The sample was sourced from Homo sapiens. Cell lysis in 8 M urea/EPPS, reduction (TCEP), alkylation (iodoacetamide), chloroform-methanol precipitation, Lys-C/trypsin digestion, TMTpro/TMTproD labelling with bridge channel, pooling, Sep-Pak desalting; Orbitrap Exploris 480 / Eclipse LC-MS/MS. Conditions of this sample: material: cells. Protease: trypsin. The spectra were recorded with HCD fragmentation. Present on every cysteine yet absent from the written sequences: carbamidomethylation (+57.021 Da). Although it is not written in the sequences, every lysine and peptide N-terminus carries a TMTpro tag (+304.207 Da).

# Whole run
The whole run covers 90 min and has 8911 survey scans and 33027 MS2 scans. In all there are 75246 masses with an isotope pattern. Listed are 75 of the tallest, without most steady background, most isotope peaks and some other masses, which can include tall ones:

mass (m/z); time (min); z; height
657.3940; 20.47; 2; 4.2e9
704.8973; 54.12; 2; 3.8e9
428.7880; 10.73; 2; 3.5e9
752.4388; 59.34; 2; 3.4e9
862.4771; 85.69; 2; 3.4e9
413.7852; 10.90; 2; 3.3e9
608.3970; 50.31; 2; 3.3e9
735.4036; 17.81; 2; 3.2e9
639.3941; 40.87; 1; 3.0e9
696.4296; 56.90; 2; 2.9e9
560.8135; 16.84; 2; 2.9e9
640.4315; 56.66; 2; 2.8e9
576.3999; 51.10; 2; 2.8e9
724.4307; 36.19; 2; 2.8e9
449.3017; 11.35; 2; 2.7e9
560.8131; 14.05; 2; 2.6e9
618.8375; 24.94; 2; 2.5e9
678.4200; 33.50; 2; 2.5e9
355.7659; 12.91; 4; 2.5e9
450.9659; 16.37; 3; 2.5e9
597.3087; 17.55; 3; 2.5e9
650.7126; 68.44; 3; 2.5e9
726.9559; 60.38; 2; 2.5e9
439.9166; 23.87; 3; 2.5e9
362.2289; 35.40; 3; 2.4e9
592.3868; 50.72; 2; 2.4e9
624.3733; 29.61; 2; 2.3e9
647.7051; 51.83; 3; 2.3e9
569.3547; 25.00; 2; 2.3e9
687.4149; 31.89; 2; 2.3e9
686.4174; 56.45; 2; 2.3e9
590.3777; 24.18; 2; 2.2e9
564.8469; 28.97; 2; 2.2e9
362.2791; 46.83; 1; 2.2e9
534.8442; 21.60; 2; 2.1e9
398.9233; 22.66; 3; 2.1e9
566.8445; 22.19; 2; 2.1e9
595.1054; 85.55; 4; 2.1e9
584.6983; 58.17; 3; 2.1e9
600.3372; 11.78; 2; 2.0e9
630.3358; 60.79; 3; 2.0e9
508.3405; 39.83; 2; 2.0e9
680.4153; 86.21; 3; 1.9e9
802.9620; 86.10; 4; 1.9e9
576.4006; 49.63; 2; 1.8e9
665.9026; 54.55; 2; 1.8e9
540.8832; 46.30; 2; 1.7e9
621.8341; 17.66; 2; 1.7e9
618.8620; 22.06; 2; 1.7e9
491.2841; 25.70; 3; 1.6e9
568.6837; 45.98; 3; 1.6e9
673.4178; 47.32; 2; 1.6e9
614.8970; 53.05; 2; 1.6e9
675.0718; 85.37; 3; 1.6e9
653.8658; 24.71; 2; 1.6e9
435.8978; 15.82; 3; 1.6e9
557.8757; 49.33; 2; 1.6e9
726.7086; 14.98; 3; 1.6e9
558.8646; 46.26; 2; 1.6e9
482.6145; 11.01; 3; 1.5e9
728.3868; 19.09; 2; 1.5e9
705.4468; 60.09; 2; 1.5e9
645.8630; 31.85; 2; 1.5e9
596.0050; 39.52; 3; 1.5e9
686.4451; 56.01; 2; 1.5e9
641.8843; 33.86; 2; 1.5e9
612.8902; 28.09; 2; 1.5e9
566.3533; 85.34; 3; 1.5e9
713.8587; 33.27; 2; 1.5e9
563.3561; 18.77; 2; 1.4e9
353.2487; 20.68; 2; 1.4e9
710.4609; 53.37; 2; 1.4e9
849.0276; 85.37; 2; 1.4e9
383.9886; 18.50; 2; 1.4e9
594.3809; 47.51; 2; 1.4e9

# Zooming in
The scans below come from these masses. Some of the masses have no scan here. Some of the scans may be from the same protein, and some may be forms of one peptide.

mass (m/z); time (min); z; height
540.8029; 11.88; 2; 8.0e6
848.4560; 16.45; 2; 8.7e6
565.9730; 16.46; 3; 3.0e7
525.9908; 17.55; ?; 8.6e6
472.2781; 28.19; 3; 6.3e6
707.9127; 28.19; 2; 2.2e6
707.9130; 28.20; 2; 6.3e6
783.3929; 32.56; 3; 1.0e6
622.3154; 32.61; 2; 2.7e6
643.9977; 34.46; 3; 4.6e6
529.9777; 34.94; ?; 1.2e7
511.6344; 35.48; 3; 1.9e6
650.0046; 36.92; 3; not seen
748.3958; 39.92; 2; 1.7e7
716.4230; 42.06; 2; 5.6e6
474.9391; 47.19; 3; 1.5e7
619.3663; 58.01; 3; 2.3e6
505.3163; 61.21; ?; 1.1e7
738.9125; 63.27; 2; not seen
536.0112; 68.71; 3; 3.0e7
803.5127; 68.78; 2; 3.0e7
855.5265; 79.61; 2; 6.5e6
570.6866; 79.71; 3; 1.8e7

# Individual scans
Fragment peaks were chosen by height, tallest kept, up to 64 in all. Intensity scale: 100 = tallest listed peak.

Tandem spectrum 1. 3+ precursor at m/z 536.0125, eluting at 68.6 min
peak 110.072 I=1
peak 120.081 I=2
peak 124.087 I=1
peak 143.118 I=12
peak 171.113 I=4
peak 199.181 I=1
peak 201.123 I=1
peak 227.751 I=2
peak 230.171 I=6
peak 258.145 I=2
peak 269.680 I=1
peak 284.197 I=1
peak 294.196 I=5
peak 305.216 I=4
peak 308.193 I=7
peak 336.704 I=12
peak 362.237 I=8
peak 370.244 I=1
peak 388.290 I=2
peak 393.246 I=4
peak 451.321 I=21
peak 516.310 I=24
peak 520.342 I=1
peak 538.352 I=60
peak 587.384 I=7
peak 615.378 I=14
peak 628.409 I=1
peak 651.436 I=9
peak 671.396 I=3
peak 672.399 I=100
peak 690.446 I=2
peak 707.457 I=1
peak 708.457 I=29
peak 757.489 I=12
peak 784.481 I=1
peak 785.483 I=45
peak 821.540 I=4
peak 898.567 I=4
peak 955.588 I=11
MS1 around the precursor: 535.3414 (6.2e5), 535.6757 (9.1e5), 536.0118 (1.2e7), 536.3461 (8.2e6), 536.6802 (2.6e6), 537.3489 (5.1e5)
Top hit: GPGVGLLGISK
Confidence: 99%
Runners-up: none
From: Acyl-coenzyme A thioesterase 1 (ACOT1, Q86TX2) (or a close relative)
Peak identities: 143.118: int. GL-CO, 171.113: int. GL, 201.123: int. IS, 258.145: int. GIS, 269.680: y2++, 284.197: int. GLL, 305.216: cleaved tag, 362.237: b1, 451.321: y1, 516.310: b3, 520.342: y2-H2O, 538.352: y2, 587.384: a4, 615.378: b4, 651.436: y3, 672.399: b5, 690.446: y4-H2O, 708.457: y4, 757.489: a6, 785.483: b6, 821.540: y5, 898.567: b7, 955.588: b8

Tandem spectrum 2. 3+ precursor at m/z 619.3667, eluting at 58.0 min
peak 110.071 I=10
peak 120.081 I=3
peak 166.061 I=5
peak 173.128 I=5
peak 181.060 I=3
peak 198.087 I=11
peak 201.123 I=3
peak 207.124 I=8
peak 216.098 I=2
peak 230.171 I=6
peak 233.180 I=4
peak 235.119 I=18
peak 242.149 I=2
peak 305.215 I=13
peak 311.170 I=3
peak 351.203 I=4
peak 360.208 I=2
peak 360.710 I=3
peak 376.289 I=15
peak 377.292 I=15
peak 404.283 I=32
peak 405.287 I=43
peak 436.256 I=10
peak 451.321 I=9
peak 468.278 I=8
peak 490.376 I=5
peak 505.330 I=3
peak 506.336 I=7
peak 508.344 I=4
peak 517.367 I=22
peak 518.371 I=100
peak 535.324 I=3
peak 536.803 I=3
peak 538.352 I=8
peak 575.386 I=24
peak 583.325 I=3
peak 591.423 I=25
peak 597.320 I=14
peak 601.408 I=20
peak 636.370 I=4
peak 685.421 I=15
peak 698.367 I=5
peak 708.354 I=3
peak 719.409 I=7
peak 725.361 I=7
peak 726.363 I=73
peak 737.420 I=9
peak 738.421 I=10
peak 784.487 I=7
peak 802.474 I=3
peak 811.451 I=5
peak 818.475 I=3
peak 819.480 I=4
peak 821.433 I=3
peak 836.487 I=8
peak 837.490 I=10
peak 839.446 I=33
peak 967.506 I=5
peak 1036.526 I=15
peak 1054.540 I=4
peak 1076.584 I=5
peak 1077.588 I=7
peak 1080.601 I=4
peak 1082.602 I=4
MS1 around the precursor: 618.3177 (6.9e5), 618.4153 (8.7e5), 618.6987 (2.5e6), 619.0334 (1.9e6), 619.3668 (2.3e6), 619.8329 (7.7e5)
Top hit: MVTTVPHVFSK at M+2
Confidence: 90%
Runners-up: none
From: Mitogen-activated protein kinase kinase kinase 1 (MAP3K1, Q13233)
Peak identities: 110.071: H immonium, 120.081: F immonium, 305.215: cleaved tag, 436.256: b1, 451.321: y1, 535.324: b2, 538.352: y2, 636.370: b3, 685.421: y3, 719.409: b4-H2O, 737.420: b4, 738.421: b4 isotope, 784.487: y4, 818.475: b5-H2O, 819.480: b5-H2O isotope, 836.487: b5, 837.490: b5 isotope

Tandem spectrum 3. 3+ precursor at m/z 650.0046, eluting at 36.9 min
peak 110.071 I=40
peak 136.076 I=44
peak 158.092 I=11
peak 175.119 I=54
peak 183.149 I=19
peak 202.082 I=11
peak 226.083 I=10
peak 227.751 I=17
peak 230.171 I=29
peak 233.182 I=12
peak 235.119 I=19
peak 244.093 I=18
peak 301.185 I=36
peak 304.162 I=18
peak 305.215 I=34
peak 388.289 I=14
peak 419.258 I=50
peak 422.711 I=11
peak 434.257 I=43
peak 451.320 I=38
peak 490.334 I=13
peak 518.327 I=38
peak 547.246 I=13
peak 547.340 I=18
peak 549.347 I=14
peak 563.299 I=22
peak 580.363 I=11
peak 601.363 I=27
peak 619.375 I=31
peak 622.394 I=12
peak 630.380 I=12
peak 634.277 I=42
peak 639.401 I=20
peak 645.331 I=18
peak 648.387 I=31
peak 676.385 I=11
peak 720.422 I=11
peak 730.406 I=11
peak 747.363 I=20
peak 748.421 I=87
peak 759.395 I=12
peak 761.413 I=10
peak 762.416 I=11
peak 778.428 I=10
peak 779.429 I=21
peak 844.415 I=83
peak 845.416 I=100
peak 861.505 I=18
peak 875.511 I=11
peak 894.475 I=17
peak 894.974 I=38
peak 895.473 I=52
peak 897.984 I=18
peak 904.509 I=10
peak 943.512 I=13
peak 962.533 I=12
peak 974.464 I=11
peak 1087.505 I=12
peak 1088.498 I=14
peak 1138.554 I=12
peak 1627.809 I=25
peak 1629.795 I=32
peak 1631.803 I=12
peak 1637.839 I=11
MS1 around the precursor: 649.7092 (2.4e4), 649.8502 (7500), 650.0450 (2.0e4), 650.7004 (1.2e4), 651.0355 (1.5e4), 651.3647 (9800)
Top hit: NVTELNEPLSNEER
Confidence: 99%
Runners-up: none
From: 14-3-3 protein gamma (YWHAG, P61981)
Peak identities: 158.092: y1-NH3, 175.119: y1, 304.162: y2, 305.215: cleaved tag, 419.258: b1, 422.711: y7++, 490.334: a2, 518.327: b2, 547.246: y4, 601.363: b3-H2O, 619.375: b3, 634.277: y5, 720.422: a4, 730.406: b4-H2O, 747.363: y6, 748.421: b4, 844.415: y7, 861.505: b5, 1087.505: y9, 1627.809: b12-NH3

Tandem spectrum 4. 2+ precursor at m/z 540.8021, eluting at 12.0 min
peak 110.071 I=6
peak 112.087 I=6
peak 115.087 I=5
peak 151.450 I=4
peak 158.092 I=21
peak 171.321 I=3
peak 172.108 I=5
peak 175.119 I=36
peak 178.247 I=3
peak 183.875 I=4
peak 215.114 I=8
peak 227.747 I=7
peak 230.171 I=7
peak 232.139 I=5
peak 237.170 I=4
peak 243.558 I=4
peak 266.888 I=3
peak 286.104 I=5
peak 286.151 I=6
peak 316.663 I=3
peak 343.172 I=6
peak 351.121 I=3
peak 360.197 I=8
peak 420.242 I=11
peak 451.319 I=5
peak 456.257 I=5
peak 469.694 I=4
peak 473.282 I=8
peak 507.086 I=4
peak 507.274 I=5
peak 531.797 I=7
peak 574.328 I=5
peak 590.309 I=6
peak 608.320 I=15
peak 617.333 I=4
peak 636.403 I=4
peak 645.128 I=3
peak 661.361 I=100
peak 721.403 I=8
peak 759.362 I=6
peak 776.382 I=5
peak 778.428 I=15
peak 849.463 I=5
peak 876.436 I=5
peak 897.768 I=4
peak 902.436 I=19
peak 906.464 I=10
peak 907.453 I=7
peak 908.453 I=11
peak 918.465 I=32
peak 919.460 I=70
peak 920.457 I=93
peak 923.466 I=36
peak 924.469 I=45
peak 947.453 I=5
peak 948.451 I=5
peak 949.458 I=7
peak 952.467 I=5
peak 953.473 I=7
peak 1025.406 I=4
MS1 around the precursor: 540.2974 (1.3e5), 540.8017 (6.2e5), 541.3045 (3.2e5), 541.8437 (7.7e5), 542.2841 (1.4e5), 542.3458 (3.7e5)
Top hit: DSTLGAGR
Confidence: 99%
Runners-up: none
From: RNA-binding protein NOB1 (NOB1, Q9ULX3)
Peak identities: 112.087: R-NH3 immonium, 158.092: y1-NH3, 175.119: y1, 215.114: y2-NH3, 232.139: y2, 286.151: y3-NH3, 343.172: y4-NH3, 360.197: y4, 420.242: b1, 456.257: y5-NH3, 473.282: y5, 507.274: b2, 531.797: prec-H2O++, 574.328: y6, 590.309: b3-H2O, 608.320: b3, 661.361: y7, 721.403: b4, 778.428: b5, 849.463: b6

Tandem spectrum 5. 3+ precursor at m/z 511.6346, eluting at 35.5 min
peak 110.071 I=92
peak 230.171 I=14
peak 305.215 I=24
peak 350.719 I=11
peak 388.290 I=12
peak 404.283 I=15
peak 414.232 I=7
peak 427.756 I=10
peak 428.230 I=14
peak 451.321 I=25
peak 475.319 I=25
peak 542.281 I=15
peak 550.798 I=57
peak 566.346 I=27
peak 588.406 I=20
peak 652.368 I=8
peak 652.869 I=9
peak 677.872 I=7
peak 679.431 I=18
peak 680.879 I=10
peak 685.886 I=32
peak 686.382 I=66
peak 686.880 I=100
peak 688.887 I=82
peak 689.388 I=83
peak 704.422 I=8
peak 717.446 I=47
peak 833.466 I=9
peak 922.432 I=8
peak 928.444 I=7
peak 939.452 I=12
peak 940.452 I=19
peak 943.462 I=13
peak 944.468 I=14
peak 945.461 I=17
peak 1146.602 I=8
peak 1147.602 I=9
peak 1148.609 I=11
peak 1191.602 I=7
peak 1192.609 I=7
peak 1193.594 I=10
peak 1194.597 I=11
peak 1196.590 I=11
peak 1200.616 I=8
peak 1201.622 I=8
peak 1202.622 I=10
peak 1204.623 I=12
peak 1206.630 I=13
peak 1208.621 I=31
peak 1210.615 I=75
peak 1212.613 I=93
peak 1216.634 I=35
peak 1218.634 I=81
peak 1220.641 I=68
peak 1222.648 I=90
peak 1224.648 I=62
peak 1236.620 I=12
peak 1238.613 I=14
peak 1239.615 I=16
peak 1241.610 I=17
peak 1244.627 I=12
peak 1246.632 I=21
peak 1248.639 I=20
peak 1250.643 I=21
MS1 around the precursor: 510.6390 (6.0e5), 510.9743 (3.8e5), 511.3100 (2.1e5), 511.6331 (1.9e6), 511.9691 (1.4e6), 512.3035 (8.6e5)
Top hit: none found

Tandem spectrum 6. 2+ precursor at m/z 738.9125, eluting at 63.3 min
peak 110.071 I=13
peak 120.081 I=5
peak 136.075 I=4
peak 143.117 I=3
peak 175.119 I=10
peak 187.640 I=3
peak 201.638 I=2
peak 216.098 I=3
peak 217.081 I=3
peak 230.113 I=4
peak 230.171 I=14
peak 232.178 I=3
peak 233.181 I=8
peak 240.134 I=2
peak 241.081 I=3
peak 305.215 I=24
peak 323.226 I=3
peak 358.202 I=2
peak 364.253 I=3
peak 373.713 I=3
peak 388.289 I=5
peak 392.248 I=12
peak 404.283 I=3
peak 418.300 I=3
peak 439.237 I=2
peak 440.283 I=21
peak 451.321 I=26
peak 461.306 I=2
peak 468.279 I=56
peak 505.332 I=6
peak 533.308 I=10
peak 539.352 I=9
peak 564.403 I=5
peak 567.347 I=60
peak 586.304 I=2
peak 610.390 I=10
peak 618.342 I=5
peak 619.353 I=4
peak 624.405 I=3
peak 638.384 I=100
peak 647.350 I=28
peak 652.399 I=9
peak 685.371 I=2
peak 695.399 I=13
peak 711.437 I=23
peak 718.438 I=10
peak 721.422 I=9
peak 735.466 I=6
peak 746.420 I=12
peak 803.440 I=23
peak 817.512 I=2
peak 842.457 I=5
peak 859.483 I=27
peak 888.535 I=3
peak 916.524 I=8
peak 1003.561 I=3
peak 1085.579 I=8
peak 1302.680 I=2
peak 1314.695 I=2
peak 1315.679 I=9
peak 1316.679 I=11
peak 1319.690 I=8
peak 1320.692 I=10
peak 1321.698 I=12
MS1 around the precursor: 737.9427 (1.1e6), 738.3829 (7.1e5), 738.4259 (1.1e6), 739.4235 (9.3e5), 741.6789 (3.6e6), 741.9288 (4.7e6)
Top hit: SPEPPMLFVR
Confidence: 90%
Runners-up: none
From: GPI ethanolamine phosphate transferase 3, catalytic subunit (PIGO, Q8TEQ8)
Peak identities: 120.081: F immonium, 175.119: y1, 305.215: cleaved tag, 364.253: a1, 392.248: b1, 461.306: a2, 618.342: b3, 842.457: y7-NH3, 859.483: y7, 1085.579: y9

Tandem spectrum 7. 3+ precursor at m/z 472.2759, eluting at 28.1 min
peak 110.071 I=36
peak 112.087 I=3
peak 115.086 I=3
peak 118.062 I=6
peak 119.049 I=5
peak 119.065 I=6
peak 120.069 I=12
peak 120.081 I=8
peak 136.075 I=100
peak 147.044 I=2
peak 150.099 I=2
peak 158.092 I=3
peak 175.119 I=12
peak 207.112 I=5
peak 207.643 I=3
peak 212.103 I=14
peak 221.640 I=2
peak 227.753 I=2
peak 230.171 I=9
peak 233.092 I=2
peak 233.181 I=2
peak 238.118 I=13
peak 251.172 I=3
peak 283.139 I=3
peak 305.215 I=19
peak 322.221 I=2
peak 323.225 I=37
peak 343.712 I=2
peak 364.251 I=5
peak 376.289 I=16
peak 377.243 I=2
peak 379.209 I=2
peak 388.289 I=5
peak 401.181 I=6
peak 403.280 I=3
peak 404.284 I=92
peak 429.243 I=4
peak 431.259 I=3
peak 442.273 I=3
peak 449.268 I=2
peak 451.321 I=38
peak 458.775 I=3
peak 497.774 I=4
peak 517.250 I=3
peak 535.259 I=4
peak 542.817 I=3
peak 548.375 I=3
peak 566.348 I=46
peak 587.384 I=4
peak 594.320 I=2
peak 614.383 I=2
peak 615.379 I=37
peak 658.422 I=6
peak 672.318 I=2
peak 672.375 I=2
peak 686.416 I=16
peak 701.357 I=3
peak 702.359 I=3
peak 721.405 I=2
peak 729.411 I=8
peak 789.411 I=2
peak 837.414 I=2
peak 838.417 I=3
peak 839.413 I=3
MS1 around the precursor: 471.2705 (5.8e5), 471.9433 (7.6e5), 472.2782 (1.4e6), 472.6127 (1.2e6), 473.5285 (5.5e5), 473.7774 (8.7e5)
Top hit: VPNAYDK
Confidence: 95%
Runners-up: none
From: Adapter molecule crk (CRK, P46108)
Peak identities: 136.075: Y immonium, 212.103: int. PN, 283.139: int. PNA, 305.215: cleaved tag, 376.289: a1, 404.284: b1, 451.321: y1, 566.348: y2, 587.384: a3, 615.379: b3, 658.422: a4, 686.416: b4, 729.411: y3

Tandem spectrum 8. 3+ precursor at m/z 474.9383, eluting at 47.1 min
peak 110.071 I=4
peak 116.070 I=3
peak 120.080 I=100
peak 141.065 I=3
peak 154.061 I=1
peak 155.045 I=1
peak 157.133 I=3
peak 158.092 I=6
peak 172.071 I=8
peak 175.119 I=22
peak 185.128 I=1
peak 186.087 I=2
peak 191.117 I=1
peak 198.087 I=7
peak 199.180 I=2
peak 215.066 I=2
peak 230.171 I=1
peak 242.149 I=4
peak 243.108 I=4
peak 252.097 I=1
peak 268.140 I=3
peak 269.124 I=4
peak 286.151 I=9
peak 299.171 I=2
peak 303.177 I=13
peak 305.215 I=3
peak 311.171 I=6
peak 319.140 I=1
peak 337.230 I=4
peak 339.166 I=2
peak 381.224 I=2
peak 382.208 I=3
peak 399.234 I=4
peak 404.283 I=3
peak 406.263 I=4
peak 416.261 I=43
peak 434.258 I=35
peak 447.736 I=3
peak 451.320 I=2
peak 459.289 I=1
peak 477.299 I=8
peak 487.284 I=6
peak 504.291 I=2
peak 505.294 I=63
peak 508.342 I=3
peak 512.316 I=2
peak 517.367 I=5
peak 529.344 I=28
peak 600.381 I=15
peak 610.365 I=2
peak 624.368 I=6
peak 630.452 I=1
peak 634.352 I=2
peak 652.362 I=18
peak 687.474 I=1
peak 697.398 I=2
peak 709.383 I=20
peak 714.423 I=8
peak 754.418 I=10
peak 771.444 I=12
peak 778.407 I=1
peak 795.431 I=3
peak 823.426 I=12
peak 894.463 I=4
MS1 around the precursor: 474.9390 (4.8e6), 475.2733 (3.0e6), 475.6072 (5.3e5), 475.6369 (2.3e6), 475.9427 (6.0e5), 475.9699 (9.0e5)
Top hit: EAFGNALLQR
Confidence: 99%
Runners-up: none
From: GSK3B-interacting protein (GSKIP, Q9P0R6)
Peak identities: 120.080: F immonium, 157.133: int. AL-CO, 158.092: y1-NH3, 172.071: int. GN, 175.119: y1, 185.128: int. AL, 186.087: int. NA, 242.149: int. LQ, 243.108: int. GNA, 286.151: y2-NH3, 299.171: int. NAL, 303.177: y2, 305.215: cleaved tag, 319.140: int. FGN, 399.234: y3-NH3, 406.263: a1, 416.261: y3, 434.258: b1, 477.299: a2, 487.284: b2-H2O, 505.294: b2, 512.316: y4-NH3, 529.344: y4, 600.381: y5, 624.368: a3, 634.352: b3-H2O, 652.362: b3, 697.398: y6-NH3, 709.383: b4, 714.423: y6, 754.418: y7-NH3, 771.444: y7, 795.431: a5, 823.426: b5, 894.463: b6

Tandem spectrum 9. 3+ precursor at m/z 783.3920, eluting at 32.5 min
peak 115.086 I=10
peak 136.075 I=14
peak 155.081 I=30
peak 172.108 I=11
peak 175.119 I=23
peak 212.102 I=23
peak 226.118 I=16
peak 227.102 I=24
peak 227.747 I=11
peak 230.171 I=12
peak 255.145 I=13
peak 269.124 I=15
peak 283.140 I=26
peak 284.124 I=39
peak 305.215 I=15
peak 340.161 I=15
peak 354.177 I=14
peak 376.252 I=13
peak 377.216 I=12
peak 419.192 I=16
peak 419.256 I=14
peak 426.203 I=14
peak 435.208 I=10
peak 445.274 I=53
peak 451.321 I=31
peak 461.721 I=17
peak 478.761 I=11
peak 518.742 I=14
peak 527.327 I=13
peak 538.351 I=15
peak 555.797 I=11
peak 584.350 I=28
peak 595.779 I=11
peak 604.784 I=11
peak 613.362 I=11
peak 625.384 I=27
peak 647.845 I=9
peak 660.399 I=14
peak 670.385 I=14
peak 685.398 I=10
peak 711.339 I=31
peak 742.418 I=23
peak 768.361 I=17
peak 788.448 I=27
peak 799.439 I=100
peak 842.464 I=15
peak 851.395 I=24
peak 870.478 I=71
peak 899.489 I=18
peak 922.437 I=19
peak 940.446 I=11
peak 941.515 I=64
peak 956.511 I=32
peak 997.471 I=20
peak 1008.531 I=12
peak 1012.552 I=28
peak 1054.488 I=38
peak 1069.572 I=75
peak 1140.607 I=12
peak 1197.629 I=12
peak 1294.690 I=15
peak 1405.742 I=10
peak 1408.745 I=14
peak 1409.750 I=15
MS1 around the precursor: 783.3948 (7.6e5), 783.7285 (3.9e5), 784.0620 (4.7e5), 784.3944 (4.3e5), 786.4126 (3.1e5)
Top hit: QGGPPAADAAGPDDM[Oxidation]EPK
Confidence: 85%
Runners-up: none
From: Sarcospan (SSPN, Q14714)
Peak identities: 305.215: cleaved tag, 451.321: y1, 461.721: y5-NH3++, 518.742: y6-H2O++, 595.779: y8-H2O++, 604.784: y8++, 660.399: y3-NH3, 922.437: y5-NH3, 1054.488: y6, 1069.572: b9, 1140.607: b10, 1197.629: b11, 1294.690: b12

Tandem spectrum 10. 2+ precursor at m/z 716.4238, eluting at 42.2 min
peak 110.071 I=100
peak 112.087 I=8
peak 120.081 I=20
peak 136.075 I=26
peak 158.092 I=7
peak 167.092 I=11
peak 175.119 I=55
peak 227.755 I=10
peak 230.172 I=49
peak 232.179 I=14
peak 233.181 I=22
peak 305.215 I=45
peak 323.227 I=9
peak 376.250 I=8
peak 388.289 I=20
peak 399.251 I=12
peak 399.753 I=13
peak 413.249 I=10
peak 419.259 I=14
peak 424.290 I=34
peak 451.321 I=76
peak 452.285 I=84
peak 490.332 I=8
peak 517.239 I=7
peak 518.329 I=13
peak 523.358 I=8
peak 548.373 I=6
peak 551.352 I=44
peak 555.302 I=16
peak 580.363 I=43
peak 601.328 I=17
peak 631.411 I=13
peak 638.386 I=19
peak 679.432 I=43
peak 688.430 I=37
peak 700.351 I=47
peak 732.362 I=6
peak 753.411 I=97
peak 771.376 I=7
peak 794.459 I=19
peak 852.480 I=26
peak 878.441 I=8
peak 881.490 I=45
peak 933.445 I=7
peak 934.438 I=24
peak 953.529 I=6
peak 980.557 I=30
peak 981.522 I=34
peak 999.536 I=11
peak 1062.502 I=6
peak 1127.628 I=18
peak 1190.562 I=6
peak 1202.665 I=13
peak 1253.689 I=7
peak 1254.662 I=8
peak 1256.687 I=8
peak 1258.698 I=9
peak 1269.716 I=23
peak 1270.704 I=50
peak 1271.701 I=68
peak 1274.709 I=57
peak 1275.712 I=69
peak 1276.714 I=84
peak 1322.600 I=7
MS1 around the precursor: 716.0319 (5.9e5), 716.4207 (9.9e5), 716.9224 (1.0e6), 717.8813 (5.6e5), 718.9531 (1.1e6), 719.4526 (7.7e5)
Top hit: FVSDVEK
Confidence: 99%
Runners-up: none
From: Transcriptional repressor NF-X1 (NFX1, Q12986)
Peak identities: 120.081: F immonium, 305.215: cleaved tag, 424.290: a1, 451.321: y1, 452.285: b1, 523.358: a2, 551.352: b2, 580.363: y2, 638.386: b3, 679.432: y3, 753.411: b4, 794.459: y4, 852.480: b5, 881.490: y5, 953.529: a6, 980.557: y6, 981.522: b6

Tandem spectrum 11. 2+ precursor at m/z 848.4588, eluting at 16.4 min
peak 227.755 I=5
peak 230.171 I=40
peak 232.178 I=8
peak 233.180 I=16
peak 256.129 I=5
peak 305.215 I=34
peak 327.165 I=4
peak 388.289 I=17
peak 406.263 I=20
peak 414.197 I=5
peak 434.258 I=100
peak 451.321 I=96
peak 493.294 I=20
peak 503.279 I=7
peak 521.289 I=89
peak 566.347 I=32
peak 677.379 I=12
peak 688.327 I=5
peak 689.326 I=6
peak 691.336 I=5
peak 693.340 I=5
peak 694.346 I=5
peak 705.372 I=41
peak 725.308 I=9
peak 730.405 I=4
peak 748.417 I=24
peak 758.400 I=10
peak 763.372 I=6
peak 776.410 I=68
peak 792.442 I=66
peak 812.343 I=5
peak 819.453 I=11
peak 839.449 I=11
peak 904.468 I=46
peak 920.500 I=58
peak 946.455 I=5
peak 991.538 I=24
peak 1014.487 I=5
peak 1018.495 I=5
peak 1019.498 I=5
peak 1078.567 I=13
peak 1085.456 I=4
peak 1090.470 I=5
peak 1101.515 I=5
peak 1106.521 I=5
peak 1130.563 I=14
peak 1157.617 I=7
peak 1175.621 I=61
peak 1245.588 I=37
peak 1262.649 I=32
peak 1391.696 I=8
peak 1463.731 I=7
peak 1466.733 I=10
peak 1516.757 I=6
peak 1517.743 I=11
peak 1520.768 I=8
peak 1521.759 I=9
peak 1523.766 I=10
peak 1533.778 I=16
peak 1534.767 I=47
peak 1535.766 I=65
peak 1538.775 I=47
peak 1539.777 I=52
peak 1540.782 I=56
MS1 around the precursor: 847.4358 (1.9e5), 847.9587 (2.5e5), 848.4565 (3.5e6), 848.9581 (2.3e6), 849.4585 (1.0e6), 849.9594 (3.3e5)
Top hit: ESPSAAGPEDK
Confidence: 99%
Runners-up: none
From: MAP7 domain-containing protein 1 (MAP7D1, Q3KQU3)
Peak identities: 256.129: int. PSA, 305.215: cleaved tag, 327.165: int. PSAA, 406.263: a1, 434.258: b1, 451.321: y1, 493.294: a2, 503.279: b2-H2O, 521.289: b2, 566.347: y2, 677.379: y3-H2O, 705.372: b4, 748.417: a5, 758.400: b5-H2O, 776.410: b5, 792.442: y4, 839.449: prec-H2O++, 904.468: b7, 920.500: y6, 991.538: y7, 1078.567: y8, 1130.563: b9, 1157.617: y9-H2O, 1175.621: y9, 1245.588: b10, 1262.649: y10

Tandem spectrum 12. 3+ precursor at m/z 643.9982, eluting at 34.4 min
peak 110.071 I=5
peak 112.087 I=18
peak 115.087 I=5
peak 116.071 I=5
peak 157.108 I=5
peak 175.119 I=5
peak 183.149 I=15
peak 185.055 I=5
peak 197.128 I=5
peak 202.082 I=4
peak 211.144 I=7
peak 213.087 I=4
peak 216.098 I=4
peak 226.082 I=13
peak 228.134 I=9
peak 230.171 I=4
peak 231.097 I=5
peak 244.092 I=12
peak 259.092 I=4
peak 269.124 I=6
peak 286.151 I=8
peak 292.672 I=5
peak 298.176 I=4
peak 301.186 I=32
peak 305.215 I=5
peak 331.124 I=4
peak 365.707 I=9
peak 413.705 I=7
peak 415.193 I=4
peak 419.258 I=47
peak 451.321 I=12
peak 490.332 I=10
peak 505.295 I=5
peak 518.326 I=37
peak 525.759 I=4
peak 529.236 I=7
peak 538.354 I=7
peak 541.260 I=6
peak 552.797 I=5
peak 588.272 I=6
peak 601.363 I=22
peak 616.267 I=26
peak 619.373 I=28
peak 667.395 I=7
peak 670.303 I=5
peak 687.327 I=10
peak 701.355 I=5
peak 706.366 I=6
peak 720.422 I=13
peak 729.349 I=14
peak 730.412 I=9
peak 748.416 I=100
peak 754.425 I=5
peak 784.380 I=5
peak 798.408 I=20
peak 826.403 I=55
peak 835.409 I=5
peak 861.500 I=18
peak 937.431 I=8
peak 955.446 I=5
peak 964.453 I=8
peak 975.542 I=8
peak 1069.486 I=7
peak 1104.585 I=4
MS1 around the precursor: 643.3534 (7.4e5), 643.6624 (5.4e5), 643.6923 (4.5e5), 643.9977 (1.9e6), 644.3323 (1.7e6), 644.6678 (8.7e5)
Against scan 3, the neutral mass is about 18.02 Da lighter. The peaks in common include that scan's b1, b2, b3, b4, b5 and y1. Moved by the same mass: that scan's y2 to 286.151, y4 to 529.236, y5 to 616.267, y6 to 729.349, y7 to 826.403.
Top hit: NVTELNEPLSNEE[Dehydrated]R
Confidence: 85%
Runners-up: none
From: 14-3-3 protein gamma (YWHAG, P61981)
Peak identities: 112.087: R-NH3 immonium, 157.108: y1-H2O, 175.119: y1, 183.149: int. PL-CO, 202.082: int. SN, 211.144: int. PL, 213.087: int. TE-H2O, 216.098: int. NE-CO, 226.082: int. NE-H2O, 228.134: int. LN, 231.097: int. TE, 244.092: int. NE, 269.124: y2-NH3, 286.151: y2, 298.176: int. PLS, 305.215: cleaved tag, 331.124: int. SNE, 413.705: y7++, 415.193: y3, 419.258: b1, 490.332: a2, 518.326: b2, 529.236: y4, 541.260: int. PLSNE, 601.363: b3-H2O, 616.267: y5, 619.373: b3, 720.422: a4, 729.349: y6, 748.416: b4, 826.403: y7, 861.500: b5, 937.431: y8-H2O, 955.446: y8, 975.542: b6, 1069.486: y9, 1104.585: b7

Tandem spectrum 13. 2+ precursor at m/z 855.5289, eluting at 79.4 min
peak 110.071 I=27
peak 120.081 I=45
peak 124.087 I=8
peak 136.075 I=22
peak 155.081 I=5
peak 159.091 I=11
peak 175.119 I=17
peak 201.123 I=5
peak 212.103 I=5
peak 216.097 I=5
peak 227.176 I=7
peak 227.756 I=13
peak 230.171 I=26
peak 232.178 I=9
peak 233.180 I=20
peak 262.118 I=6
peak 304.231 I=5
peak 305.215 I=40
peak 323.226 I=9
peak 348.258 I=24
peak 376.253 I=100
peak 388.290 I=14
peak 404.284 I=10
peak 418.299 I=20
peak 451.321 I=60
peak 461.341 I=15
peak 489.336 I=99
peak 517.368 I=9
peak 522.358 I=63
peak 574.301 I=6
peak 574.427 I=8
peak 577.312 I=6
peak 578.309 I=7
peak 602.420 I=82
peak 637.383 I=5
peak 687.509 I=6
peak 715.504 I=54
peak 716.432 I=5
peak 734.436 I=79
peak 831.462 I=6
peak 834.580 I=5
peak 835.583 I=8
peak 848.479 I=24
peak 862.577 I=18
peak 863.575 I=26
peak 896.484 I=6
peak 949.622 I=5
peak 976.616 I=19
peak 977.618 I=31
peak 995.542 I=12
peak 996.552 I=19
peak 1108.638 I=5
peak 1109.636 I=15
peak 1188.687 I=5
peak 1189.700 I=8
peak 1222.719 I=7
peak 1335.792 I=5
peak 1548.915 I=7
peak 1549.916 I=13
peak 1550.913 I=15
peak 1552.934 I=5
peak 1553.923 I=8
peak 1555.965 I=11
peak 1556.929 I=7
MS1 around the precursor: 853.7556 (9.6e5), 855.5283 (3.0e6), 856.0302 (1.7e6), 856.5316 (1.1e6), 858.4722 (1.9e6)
Top hit: AIILFNPDAK
Confidence: 99%
Runners-up: none
From: Retinoic acid receptor RXR-beta (RXRB, P28702)
Peak identities: 120.081: F immonium, 212.103: int. NP, 227.176: int. II, 262.118: int. FN, 305.215: cleaved tag, 348.258: a1, 376.253: b1, 451.321: y1, 461.341: a2, 489.336: b2, 522.358: y2, 574.427: a3, 602.420: b3, 637.383: y3, 687.509: a4, 715.504: b4, 716.432: y4-H2O, 734.436: y4, 834.580: a5, 848.479: y5, 862.577: b5, 976.616: b6, 995.542: y6, 1108.638: y7, 1188.687: b8

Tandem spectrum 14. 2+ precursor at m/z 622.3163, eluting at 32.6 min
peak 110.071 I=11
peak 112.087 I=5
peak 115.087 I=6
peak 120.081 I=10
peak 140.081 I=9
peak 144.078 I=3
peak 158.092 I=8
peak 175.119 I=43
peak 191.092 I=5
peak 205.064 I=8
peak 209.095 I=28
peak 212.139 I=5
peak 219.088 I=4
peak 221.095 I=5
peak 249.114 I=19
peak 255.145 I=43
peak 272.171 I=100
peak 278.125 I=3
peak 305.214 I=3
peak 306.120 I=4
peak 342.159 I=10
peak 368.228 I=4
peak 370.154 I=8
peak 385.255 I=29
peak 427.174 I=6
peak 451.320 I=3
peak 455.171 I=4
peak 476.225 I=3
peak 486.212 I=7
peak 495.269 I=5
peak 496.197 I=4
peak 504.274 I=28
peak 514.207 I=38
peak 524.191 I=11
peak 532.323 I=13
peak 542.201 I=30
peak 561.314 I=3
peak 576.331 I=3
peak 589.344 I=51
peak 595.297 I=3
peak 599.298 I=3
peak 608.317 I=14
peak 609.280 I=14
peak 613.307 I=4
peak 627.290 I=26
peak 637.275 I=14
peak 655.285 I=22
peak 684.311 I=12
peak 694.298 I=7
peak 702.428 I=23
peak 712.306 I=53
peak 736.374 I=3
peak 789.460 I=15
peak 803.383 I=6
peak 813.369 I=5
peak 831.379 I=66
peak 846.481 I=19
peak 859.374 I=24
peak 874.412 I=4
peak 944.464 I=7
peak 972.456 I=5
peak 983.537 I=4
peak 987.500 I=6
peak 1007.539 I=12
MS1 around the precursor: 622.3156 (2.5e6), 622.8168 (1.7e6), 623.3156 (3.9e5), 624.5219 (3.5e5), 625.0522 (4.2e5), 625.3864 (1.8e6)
Top hit: SCCFLPR
Confidence: 85%
Runners-up: none
From: Sorting nexin-11 (SNX11, Q9Y5W9)
Peak identities: 112.087: R-NH3 immonium, 120.081: F immonium, 158.092: y1-NH3, 175.119: y1, 255.145: y2-NH3, 272.171: y2, 305.214: cleaved tag, 368.228: y3-NH3, 385.255: y3, 532.323: y4, 613.307: prec-H2O++, 684.311: a3, 694.298: b3-H2O, 712.306: b3, 831.379: a4, 859.374: b4, 944.464: a5, 972.456: b5

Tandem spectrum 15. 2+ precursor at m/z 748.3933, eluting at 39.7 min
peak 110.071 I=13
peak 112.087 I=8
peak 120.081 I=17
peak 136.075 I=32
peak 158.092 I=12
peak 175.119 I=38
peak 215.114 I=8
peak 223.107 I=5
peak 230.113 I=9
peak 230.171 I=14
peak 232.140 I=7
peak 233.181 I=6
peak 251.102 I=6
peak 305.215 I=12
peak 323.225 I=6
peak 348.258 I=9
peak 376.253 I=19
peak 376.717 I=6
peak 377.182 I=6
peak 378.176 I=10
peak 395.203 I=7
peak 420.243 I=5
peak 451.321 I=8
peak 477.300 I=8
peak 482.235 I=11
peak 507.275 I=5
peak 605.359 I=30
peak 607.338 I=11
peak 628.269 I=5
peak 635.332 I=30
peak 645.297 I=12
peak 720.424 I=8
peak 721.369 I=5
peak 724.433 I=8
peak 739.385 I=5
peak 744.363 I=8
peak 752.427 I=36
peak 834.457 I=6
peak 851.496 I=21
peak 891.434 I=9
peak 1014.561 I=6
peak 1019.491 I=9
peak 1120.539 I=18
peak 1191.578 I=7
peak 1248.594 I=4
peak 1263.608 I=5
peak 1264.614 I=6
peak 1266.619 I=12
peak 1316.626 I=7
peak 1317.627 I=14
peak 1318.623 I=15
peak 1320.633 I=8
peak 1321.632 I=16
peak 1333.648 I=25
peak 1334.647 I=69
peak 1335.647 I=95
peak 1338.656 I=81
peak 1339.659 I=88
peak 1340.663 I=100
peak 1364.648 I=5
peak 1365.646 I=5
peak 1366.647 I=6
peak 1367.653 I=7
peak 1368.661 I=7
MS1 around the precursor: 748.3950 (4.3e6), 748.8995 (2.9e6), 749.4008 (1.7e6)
Top hit: ATQFVYSYGR
Confidence: 99%
Runners-up: none
From: Transcriptional repressor NF-X1 (NFX1, Q12986)
Peak identities: 112.087: R-NH3 immonium, 120.081: F immonium, 136.075: Y immonium, 158.092: y1-NH3, 175.119: y1, 215.114: y2-NH3, 232.140: y2, 305.215: cleaved tag, 348.258: a1, 376.253: b1, 377.182: int. TQF, 378.176: y3-NH3, 395.203: y3, 477.300: b2, 482.235: y4, 605.359: b3, 628.269: y5-NH3, 645.297: y5, 724.433: a4, 739.385: prec-H2O++, 744.363: y6, 752.427: b4, 834.457: b5-NH3, 851.496: b5, 891.434: y7, 1014.561: b6, 1019.491: y8, 1120.539: y9

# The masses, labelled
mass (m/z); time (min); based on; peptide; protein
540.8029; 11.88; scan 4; DSTLGAGR; NOB1
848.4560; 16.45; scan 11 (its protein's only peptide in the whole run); ESPSAAGPEDK; MAP7D1 (rests on one peptide)
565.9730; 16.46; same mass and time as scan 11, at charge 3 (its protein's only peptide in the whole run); ESPSAAGPEDK; MAP7D1 (rests on one peptide)
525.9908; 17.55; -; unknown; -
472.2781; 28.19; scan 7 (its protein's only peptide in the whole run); VPNAYDK; CRK (rests on one peptide)
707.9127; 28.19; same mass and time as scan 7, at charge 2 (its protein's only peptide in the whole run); VPNAYDK; CRK (rests on one peptide)
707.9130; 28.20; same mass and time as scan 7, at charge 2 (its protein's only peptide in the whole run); VPNAYDK; CRK (rests on one peptide)
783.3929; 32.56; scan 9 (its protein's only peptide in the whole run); QGGPPAADAAGPDDM[Oxidation]EPK; SSPN (rests on one peptide)
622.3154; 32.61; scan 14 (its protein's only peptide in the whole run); SCCFLPR; SNX11 (rests on one peptide)
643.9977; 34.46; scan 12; NVTELNEPLSNEE[Dehydrated]R; YWHAG
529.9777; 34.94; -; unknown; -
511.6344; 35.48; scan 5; unknown; -
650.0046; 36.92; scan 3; NVTELNEPLSNEER; YWHAG
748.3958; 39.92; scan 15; ATQFVYSYGR; NFX1
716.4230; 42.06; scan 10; FVSDVEK; NFX1
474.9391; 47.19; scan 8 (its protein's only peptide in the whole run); EAFGNALLQR; GSKIP (rests on one peptide)
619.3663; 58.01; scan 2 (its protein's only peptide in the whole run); MVTTVPHVFSK at M+2; MAP3K1 (rests on one peptide)
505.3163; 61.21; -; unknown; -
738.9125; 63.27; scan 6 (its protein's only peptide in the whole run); SPEPPMLFVR; PIGO (rests on one peptide)
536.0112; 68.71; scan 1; GPGVGLLGISK; ACOT1 (or a close relative)
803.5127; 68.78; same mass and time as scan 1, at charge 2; GPGVGLLGISK; ACOT1 (or a close relative)
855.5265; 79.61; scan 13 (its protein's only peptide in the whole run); AIILFNPDAK; RXRB (rests on one peptide)
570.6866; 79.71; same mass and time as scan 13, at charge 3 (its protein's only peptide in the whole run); AIILFNPDAK; RXRB (rests on one peptide)

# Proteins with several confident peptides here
- Scans 10 and 15: 2 peptides of Transcriptional repressor NF-X1 (NFX1, Q12986). These scans cover residues 171-180 and 996-1002 of its 1120 residues.